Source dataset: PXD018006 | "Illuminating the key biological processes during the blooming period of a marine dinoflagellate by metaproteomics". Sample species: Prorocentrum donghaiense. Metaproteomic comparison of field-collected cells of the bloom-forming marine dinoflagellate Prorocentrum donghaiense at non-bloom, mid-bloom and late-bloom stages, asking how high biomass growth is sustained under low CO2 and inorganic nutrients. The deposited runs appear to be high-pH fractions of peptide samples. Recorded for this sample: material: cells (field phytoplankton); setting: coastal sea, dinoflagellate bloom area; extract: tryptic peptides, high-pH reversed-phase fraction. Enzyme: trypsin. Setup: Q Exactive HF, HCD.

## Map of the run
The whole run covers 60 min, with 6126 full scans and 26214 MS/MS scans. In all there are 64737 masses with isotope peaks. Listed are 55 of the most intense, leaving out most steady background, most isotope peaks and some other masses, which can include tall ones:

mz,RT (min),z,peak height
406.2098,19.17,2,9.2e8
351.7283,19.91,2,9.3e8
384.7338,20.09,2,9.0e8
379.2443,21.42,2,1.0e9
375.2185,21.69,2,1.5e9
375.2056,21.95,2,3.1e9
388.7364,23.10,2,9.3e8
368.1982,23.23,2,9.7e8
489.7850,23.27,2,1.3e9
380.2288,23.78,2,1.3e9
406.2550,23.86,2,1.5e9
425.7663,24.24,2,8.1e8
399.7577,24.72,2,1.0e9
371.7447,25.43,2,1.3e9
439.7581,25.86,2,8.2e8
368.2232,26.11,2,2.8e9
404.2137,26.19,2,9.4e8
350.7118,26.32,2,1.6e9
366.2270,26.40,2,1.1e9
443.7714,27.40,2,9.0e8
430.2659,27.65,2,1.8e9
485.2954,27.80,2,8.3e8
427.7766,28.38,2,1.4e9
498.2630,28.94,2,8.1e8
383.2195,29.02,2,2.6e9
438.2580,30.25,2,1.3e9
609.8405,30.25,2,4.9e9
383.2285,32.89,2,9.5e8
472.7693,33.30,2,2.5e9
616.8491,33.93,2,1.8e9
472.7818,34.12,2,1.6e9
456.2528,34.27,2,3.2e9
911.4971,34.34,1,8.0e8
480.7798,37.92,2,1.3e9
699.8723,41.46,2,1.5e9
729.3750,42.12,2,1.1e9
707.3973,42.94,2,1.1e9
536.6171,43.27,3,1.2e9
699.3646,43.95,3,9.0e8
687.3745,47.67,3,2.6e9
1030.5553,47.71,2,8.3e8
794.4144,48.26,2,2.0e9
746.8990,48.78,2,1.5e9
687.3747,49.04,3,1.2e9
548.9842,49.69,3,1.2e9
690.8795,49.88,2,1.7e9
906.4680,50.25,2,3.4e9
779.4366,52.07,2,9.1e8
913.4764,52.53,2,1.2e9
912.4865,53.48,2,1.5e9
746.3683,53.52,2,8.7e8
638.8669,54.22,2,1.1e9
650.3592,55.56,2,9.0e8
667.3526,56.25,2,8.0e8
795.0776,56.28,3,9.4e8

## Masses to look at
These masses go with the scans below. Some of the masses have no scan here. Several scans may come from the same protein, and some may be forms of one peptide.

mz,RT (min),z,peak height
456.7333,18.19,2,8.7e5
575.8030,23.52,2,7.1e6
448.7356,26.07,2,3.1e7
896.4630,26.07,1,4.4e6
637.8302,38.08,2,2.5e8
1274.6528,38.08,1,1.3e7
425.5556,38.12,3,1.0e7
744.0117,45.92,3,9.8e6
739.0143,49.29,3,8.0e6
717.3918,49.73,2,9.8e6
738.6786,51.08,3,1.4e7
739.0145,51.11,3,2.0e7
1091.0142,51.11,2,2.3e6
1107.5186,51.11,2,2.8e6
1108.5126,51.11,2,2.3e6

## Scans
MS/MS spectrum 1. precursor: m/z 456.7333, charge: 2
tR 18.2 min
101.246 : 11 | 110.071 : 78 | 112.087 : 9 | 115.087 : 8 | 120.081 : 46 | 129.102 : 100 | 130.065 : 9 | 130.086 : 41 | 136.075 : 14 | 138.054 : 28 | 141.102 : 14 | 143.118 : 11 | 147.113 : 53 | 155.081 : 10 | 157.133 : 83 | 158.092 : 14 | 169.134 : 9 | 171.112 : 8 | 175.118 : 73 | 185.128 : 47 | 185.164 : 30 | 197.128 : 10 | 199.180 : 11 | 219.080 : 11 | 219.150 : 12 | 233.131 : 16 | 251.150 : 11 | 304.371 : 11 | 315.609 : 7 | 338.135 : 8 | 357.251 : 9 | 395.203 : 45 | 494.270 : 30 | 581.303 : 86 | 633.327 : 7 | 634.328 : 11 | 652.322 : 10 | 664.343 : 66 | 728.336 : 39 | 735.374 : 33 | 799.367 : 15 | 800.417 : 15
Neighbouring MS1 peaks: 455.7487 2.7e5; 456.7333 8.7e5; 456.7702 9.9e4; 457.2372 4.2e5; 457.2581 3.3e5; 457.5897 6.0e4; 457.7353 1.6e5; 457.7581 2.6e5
Interpretation: LAM[+15.9949]SVGYR
Confidence: firm
Lower-ranked matches: n/a
What each peak is: {"y1": 175.12, "y3": 395.20, "y4": 494.27, "y5": 581.30, "y6": 728.34, "y7": 799.37, "b2": 185.13, "y1-NH3": 158.09, "y6-CH4SO": 664.34, "y7-CH4SO": 735.37, "a2": 157.13, "immonium R-NH3": 112.09, "immonium Y": 136.08}

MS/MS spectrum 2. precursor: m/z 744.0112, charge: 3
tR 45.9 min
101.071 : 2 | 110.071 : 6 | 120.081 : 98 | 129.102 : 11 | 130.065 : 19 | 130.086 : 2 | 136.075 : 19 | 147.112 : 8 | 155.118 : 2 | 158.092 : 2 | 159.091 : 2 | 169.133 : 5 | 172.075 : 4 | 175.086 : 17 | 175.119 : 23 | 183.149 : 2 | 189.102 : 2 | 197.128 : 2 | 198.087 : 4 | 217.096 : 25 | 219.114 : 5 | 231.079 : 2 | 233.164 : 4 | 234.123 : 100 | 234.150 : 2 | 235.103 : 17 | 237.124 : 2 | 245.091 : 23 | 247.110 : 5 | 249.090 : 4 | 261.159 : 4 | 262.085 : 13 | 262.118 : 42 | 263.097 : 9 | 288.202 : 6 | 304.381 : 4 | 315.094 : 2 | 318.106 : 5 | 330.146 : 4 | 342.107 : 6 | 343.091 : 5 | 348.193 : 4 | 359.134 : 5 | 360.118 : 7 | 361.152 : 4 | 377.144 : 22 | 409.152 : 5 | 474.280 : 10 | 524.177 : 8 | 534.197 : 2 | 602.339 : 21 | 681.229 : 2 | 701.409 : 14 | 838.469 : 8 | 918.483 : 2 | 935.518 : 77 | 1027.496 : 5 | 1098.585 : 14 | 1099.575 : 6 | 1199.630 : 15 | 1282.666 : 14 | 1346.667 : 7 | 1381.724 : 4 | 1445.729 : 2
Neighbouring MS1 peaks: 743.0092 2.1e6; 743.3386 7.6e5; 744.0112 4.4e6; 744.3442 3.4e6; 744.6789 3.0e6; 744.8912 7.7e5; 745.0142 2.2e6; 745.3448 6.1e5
Interpretation: NFDFNM[+15.9949]VM[+15.9949]TYPHVQWLR
Confidence: firm
Lower-ranked matches: n/a
What each peak is: {"y1": 175.12, "y2": 288.20, "y3": 474.28, "y4": 602.34, "y5": 701.41, "y6": 838.47, "y7": 935.52, "y8": 1098.59, "y9": 1199.63, "y10": 1346.67, "y11": 1445.73, "b2": 262.12, "b3": 377.14, "y1-NH3": 158.09, "y7-NH3": 918.48, "y10-CH4SO": 1282.67, "b2-NH3": 245.09, "b3-H2O": 359.13, "b3-NH3": 360.12, "a2": 234.12, "internal M[+15.9949]V-CO": 219.11, "internal M[+15.9949]T-H2O": 231.08, "internal M[+15.9949]V": 247.11, "internal M[+15.9949]T": 249.09, "internal NM[+15.9949]": 262.09, "internal NM[+15.9949]V": 361.15, "internal FNM[+15.9949]": 409.15, "internal DFNM[+15.9949]": 524.18, "immonium Q": 101.07, "immonium H": 110.07, "immonium F": 120.08, "immonium Y": 136.08, "immonium W": 159.09}

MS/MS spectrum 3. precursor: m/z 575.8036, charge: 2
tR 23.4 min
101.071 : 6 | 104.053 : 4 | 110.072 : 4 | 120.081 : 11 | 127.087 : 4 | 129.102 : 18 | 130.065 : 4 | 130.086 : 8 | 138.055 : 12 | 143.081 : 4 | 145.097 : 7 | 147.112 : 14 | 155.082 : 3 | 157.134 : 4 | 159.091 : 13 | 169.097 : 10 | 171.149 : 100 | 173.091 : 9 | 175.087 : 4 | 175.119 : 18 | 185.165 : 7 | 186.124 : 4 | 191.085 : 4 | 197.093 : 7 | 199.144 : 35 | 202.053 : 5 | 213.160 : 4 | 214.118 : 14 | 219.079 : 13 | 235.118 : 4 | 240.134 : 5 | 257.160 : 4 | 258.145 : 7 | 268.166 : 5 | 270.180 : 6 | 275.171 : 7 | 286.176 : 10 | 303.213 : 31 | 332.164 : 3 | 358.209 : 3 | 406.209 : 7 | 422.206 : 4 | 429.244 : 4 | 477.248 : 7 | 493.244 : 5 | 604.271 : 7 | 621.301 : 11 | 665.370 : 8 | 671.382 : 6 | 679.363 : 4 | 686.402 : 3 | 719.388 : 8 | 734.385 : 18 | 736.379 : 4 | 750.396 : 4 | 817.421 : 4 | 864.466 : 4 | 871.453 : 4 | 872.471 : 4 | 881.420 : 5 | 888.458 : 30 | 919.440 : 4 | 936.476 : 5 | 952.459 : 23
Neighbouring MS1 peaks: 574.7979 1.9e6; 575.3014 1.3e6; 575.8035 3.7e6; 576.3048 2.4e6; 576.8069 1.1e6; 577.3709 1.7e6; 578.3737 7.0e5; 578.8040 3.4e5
Interpretation: VVSMLQSMQK
Confidence: firm
Lower-ranked matches: n/a
What each peak is: {"y1": 147.11, "y2": 275.17, "y3": 406.21, "y4": 493.24, "y5": 621.30, "y6": 734.39, "y8": 952.46, "b2": 199.14, "b3": 286.18, "y1-H2O": 129.10, "y1-NH3": 130.09, "y2-H2O": 257.16, "y2-NH3": 258.15, "y5-NH3": 604.27, "b3-H2O": 268.17, "a2": 171.15, "internal SM-CO": 191.09, "internal SM": 219.08, "internal SML": 332.16, "immonium Q": 101.07, "immonium M": 104.05}

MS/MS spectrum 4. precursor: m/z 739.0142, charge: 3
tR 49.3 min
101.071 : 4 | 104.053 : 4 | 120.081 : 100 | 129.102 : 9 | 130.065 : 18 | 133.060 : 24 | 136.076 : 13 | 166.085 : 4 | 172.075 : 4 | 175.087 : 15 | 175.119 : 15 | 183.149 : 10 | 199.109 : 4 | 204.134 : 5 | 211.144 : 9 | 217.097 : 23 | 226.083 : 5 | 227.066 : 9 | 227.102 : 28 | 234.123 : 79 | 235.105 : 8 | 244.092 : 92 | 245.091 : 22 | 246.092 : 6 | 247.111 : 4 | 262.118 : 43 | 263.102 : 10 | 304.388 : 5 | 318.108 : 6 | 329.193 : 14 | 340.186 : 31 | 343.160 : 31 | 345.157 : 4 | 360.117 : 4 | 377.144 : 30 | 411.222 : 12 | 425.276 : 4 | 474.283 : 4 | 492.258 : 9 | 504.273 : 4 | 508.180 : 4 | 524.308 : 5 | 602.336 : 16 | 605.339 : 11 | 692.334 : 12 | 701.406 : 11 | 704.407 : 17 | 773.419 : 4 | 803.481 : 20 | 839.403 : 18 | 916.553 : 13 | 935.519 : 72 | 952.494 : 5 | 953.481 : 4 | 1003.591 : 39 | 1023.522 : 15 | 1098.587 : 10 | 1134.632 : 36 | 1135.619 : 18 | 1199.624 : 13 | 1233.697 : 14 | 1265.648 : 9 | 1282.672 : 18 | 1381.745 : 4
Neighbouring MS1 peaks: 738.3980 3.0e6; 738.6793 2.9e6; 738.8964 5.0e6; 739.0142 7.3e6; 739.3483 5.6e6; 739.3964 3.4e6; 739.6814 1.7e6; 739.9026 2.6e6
Interpretation: NFDFNMVM[+15.9949]TYPHVQWLR selected as M+1
Confidence: tentative
Lower-ranked matches: NFDFNM[+15.9949]VMTYPHVQWLR selected as M+1 [tentative]
These differ only in where the modification sits.
What each peak is, assuming the first: {"y1": 175.12, "y3": 474.28, "y4": 602.34, "y5": 701.41, "y7": 935.52, "y8": 1098.59, "y9": 1199.62, "b2": 262.12, "b3": 377.14, "y6-NH3++": 411.22, "y10-CH4SO": 1282.67, "b2-NH3": 245.09, "b3-NH3": 360.12, "a2": 234.12, "internal NM": 246.09, "internal VM[+15.9949]": 247.11, "internal FD": 263.10, "internal NMV": 345.16, "immonium Q": 101.07, "immonium M": 104.05, "immonium F": 120.08, "immonium Y": 136.08}

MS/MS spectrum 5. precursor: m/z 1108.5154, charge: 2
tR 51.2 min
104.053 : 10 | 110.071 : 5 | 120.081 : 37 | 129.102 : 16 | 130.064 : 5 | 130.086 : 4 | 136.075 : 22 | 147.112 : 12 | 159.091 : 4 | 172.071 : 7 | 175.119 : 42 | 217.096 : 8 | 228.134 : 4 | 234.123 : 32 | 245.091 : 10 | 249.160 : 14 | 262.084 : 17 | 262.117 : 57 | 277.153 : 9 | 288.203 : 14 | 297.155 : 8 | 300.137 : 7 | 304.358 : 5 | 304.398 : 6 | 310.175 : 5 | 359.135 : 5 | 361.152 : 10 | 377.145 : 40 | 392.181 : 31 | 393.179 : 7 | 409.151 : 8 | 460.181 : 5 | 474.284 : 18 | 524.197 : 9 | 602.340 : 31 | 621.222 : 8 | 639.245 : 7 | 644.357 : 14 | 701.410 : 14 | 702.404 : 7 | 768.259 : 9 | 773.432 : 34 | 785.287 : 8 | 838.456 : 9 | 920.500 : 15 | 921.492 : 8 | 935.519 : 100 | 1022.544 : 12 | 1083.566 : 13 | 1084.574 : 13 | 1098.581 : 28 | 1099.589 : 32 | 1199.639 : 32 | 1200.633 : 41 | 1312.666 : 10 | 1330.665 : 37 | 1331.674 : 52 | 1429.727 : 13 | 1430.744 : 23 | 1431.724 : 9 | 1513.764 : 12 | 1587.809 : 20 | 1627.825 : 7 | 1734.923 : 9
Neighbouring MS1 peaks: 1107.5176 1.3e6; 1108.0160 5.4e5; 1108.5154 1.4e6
Interpretation: NFDFNM[+15.9949]VMTYPHVQWLR selected as M+2
Confidence: good
Lower-ranked matches: n/a
What each peak is: {"y1": 175.12, "y2": 288.20, "y3": 474.28, "y4": 602.34, "y5": 701.41, "y6": 838.46, "y7": 935.52, "y8": 1098.58, "y9": 1199.64, "y10": 1330.67, "y11": 1429.73, "b2": 262.12, "b3": 377.15, "b6": 785.29, "y10-H2O": 1312.67, "b2-NH3": 245.09, "b3-H2O": 359.14, "b5-NH3": 621.22, "b6-NH3": 768.26, "a2": 234.12, "internal VQ": 228.13, "internal NM[+15.9949]": 262.08, "internal NM[+15.9949]V": 361.15, "internal FNM[+15.9949]": 409.15, "immonium M": 104.05, "immonium H": 110.07, "immonium F": 120.08, "immonium Y": 136.08, "immonium W": 159.09, "y8 isotope": 1099.59, "y9 isotope": 1200.63, "y10 isotope": 1331.67}

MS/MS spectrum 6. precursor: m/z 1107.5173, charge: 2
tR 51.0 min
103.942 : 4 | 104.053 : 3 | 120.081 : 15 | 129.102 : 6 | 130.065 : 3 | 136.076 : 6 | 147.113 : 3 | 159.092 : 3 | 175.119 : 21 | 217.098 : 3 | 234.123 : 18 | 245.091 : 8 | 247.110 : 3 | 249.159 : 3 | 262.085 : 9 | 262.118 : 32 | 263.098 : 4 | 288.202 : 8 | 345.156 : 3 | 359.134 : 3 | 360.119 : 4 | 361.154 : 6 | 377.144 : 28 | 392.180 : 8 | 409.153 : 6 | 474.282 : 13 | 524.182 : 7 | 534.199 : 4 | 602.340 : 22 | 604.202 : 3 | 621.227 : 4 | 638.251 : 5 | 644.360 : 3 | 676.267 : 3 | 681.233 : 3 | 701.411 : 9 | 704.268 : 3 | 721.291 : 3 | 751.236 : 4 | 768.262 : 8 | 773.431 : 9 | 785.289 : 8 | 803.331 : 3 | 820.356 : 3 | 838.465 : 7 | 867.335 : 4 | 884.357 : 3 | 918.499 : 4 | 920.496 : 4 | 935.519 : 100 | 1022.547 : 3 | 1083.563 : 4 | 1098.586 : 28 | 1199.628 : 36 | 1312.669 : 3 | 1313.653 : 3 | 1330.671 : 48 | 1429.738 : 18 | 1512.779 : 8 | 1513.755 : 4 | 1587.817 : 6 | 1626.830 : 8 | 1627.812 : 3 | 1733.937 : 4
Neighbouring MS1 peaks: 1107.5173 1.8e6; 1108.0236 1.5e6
Compared with scan 2, the neutral mass is about 15.99 Da lighter. Shared peaks include that scan's y2, y3, y4, y5, y6, y7, y8 and y9. Moved by the same mass: that scan's y10 to 1330.67, y11 to 1429.74.
Interpretation: NFDFNM[+15.9949]VMTYPHVQWLR
Confidence: firm
Lower-ranked matches: n/a
What each peak is: {"y1": 175.12, "y2": 288.20, "y3": 474.28, "y4": 602.34, "y5": 701.41, "y6": 838.47, "y7": 935.52, "y8": 1098.59, "y9": 1199.63, "y10": 1330.67, "y11": 1429.74, "b2": 262.12, "b3": 377.14, "b5": 638.25, "b6": 785.29, "b7": 884.36, "y7-NH3": 918.50, "y10-H2O": 1312.67, "y10-NH3": 1313.65, "y12-CH4SO": 1512.78, "b2-NH3": 245.09, "b3-H2O": 359.13, "b3-NH3": 360.12, "b5-NH3": 621.23, "b6-CH4SO": 721.29, "b6-NH3": 768.26, "b7-CH4SO": 820.36, "b7-NH3": 867.34, "a2": 234.12, "internal M[+15.9949]V": 247.11, "internal NM[+15.9949]": 262.09, "internal NM[+15.9949]V": 361.15, "internal FNM[+15.9949]": 409.15, "internal DFNM[+15.9949]": 524.18, "immonium M": 104.05, "immonium F": 120.08, "immonium Y": 136.08, "immonium W": 159.09}

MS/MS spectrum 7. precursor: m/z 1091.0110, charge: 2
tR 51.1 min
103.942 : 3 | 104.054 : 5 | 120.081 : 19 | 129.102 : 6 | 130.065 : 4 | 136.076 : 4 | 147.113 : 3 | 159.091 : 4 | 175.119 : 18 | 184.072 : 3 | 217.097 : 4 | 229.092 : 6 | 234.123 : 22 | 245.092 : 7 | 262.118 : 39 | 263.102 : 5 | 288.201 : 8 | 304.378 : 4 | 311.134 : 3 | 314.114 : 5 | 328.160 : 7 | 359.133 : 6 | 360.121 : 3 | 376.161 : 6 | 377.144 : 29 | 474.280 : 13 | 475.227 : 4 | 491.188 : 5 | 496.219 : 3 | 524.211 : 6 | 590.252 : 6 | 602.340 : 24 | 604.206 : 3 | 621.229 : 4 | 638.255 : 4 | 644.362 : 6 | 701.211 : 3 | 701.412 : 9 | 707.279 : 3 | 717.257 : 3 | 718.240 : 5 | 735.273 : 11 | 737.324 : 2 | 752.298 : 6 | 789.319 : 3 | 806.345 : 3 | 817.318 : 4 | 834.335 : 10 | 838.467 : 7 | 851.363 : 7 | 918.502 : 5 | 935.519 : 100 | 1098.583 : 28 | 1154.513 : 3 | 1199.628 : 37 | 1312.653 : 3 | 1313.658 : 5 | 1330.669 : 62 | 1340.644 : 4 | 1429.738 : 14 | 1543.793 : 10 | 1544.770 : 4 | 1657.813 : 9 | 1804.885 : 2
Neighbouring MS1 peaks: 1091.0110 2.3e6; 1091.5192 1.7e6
Compared with scan 6, this peptide measures about 33.01 Da lighter. Recurring here: scan 6's y4, y5, y6, y7, y8, y9, y10 and y11.
Interpretation: NFDFN[-17.0265]MVMTYPHVQWLR
Confidence: fair
Lower-ranked matches: n/a
What each peak is: {"y1": 175.12, "y2": 288.20, "y3": 474.28, "y4": 602.34, "y5": 701.41, "y6": 838.47, "y7": 935.52, "y8": 1098.58, "y9": 1199.63, "y10": 1330.67, "y11": 1429.74, "b2": 262.12, "b3": 377.14, "b4": 524.21, "b5": 621.23, "y10-H2O": 1312.65, "b2-NH3": 245.09, "b3-H2O": 359.13, "b3-NH3": 360.12, "b5-NH3": 604.21, "a2": 234.12, "a4": 496.22, "internal FD": 263.10, "immonium M": 104.05, "immonium F": 120.08, "immonium Y": 136.08, "immonium W": 159.09, "y10-H2O isotope": 1313.66}

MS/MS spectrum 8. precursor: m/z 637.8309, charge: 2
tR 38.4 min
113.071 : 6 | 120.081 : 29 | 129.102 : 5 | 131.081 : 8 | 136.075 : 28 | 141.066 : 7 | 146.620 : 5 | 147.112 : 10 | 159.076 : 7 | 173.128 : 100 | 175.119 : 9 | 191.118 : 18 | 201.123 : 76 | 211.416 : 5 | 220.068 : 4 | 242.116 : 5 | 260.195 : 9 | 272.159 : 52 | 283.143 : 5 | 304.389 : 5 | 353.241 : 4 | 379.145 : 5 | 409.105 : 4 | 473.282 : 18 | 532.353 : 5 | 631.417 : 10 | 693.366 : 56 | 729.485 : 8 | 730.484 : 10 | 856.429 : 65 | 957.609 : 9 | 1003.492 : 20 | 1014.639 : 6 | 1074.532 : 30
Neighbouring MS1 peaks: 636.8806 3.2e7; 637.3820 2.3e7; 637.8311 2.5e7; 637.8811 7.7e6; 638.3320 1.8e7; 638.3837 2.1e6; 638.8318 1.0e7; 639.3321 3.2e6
Interpretation: SIAFYGYGAVAR
Confidence: firm
Lower-ranked matches: n/a
What each peak is: {"y1": 175.12, "y5": 473.28, "y7": 693.37, "y8": 856.43, "y9": 1003.49, "y10": 1074.53, "b2": 201.12, "b3": 272.16, "a2": 173.13, "immonium F": 120.08, "immonium Y": 136.08}

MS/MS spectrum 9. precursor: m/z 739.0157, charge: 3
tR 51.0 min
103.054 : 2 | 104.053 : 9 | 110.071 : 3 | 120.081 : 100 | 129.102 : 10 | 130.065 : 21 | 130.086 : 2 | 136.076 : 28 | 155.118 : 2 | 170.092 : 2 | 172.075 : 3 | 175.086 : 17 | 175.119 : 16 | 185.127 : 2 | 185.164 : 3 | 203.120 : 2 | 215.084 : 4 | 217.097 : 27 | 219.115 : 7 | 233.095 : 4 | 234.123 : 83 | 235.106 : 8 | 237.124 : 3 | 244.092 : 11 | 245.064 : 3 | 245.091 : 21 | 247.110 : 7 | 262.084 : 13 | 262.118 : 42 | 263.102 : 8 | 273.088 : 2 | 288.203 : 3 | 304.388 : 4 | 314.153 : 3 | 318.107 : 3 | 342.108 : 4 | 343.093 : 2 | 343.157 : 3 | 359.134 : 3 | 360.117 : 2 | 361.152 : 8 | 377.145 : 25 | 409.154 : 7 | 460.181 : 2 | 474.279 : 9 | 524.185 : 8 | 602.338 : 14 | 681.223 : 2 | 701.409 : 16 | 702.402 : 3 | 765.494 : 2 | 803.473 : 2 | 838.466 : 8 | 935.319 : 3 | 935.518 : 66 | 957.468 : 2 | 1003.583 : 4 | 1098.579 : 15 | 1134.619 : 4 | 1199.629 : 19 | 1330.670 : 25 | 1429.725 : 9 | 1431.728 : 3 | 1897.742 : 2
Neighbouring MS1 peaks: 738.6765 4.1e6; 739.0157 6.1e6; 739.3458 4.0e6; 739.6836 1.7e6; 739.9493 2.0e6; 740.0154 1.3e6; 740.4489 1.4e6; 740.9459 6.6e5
Interpretation: NFDFNM[+15.9949]VMTYPHVQWLR selected as M+1
Confidence: firm
Lower-ranked matches: n/a
What each peak is: {"y1": 175.12, "y2": 288.20, "y3": 474.28, "y4": 602.34, "y5": 701.41, "y6": 838.47, "y7": 935.52, "y8": 1098.58, "y9": 1199.63, "y10": 1330.67, "y11": 1429.73, "b2": 262.12, "b3": 377.15, "b2-NH3": 245.09, "b3-H2O": 359.13, "b3-NH3": 360.12, "a2": 234.12, "internal MT-H2O": 215.08, "internal M[+15.9949]V-CO": 219.12, "internal MT": 233.10, "internal FD-CO": 235.11, "internal M[+15.9949]V": 247.11, "internal NM[+15.9949]": 262.08, "internal FD": 263.10, "internal NM[+15.9949]V": 361.15, "internal FNM[+15.9949]": 409.15, "immonium M": 104.05, "immonium H": 110.07, "immonium F": 120.08, "immonium Y": 136.08}

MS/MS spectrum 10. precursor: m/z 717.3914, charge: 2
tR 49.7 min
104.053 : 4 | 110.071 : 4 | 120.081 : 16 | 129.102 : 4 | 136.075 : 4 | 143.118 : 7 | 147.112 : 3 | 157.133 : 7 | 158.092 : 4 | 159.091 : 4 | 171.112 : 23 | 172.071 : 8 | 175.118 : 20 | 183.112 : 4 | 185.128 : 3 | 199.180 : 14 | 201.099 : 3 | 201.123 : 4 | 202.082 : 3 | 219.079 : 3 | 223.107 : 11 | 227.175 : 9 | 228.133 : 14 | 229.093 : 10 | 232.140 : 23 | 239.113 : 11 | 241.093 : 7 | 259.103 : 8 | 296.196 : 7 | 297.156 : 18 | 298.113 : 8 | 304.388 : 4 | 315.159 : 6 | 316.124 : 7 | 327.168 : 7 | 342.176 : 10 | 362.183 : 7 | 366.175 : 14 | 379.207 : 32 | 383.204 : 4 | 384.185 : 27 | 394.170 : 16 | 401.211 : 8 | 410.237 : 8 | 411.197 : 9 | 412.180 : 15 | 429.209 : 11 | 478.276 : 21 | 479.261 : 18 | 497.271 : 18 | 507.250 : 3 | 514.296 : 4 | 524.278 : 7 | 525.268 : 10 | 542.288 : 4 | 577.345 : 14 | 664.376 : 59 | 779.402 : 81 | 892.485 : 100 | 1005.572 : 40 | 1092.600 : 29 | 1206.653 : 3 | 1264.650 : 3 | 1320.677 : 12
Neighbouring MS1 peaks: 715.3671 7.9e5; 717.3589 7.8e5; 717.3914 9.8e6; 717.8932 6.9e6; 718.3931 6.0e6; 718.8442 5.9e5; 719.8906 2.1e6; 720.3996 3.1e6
Interpretation: LGGNSLLDSVVFGR
Confidence: firm
Lower-ranked matches: n/a
What each peak is: {"y1": 175.12, "y2": 232.14, "y3": 379.21, "y4": 478.28, "y5": 577.35, "y6": 664.38, "y7": 779.40, "y8": 892.49, "y9": 1005.57, "y10": 1092.60, "y11": 1206.65, "y13": 1320.68, "b2": 171.11, "b3": 228.13, "b4": 342.18, "b5": 429.21, "b6": 542.29, "y1-NH3": 158.09, "y3-NH3": 362.18, "b5-H2O": 411.20, "b5-NH3": 412.18, "b6-H2O": 524.28, "b6-NH3": 525.27, "a2": 143.12, "a5": 401.21, "a6": 514.30, "internal GN": 172.07, "internal SL-H2O": 183.11, "internal LL-CO": 199.18, "internal SL": 201.12, "internal NS": 202.08, "internal LL": 227.18, "internal GGN": 229.09, "internal GNS-H2O": 241.09, "internal GNS": 259.10, "internal GGNS": 316.12, "immonium F": 120.08}

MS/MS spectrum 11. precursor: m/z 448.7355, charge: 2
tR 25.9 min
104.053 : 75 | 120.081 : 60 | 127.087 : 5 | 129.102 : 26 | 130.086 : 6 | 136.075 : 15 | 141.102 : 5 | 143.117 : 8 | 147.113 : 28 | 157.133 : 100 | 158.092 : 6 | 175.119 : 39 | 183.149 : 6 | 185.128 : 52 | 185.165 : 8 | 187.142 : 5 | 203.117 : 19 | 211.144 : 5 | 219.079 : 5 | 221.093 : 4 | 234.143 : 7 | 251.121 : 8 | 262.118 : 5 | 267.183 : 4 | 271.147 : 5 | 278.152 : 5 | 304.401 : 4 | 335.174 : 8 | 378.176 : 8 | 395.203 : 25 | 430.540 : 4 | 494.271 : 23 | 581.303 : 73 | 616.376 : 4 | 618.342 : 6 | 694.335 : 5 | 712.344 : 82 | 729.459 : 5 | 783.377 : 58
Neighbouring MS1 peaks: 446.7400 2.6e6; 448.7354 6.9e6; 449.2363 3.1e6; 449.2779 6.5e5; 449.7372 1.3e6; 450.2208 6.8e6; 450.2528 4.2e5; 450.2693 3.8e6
Against scan 1, this peptide measures about 16.00 Da lighter. Recurring here: that scan's b2, y1, y3, y4 and y5. Moved by the same mass: scan 1's y6 to 712.34, y7 to 783.38.
Interpretation: LAMSVGYR
Confidence: firm
Lower-ranked matches: n/a
What each peak is: {"y1": 175.12, "y3": 395.20, "y4": 494.27, "y5": 581.30, "y6": 712.34, "y7": 783.38, "b2": 185.13, "y1-NH3": 158.09, "y3-NH3": 378.18, "y6-H2O": 694.34, "a2": 157.13, "internal MS": 219.08, "internal GY": 221.09, "immonium M": 104.05, "immonium Y": 136.08}

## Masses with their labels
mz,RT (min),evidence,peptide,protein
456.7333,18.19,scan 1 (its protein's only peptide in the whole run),LAM[+15.9949]SVGYR,Acetyl-CoA carboxylase (A0ABN9X0Q4) (rests on one peptide)
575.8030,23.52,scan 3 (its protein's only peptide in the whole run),VVSMLQSMQK,Uncharacterized protein (A0ABN9W8Z2) (rests on one peptide)
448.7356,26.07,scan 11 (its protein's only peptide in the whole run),LAMSVGYR,Acetyl-CoA carboxylase (A0ABN9X0Q4) (rests on one peptide)
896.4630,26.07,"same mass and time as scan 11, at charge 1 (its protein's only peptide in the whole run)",LAMSVGYR,Acetyl-CoA carboxylase (A0ABN9X0Q4) (rests on one peptide)
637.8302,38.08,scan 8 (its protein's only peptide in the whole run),SIAFYGYGAVAR,Phosphoglycerate dehydrogenase (A0ABN9UAK7) (rests on one peptide)
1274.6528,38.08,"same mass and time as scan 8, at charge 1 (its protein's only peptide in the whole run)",SIAFYGYGAVAR,Phosphoglycerate dehydrogenase (A0ABN9UAK7) (rests on one peptide)
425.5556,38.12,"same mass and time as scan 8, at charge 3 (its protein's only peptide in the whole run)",SIAFYGYGAVAR,Phosphoglycerate dehydrogenase (A0ABN9UAK7) (rests on one peptide)
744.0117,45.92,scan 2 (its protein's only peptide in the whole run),NFDFNM[+15.9949]VM[+15.9949]TYPHVQWLR,Rieske domain-containing protein (A0ABN9PUA5) (rests on one peptide)
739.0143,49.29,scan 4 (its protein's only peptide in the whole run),NFDFNMVM[+15.9949]TYPHVQWLR selected as M+1 (site uncertain),Rieske domain-containing protein (A0ABN9PUA5) (rests on one peptide)
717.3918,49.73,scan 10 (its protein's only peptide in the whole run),LGGNSLLDSVVFGR,a variant or close relative of Cytochrome b5 heme-binding domain-containing protein (A0ABN9TQ04) (rests on one peptide)
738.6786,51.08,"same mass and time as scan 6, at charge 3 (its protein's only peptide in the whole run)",NFDFNM[+15.9949]VMTYPHVQWLR,Rieske domain-containing protein (A0ABN9PUA5) (rests on one peptide)
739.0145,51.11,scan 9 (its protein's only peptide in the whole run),NFDFNM[+15.9949]VMTYPHVQWLR selected as M+1,Rieske domain-containing protein (A0ABN9PUA5) (rests on one peptide)
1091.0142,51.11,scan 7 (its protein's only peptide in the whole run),NFDFN[-17.0265]MVMTYPHVQWLR (uncertain),"Rieske domain-containing protein (A0ABN9PUA5), if the peptide is right (rests on one peptide)"
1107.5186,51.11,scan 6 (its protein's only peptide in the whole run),NFDFNM[+15.9949]VMTYPHVQWLR,Rieske domain-containing protein (A0ABN9PUA5) (rests on one peptide)
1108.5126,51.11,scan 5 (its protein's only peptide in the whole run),NFDFNM[+15.9949]VMTYPHVQWLR selected as M+2,Rieske domain-containing protein (A0ABN9PUA5) (rests on one peptide)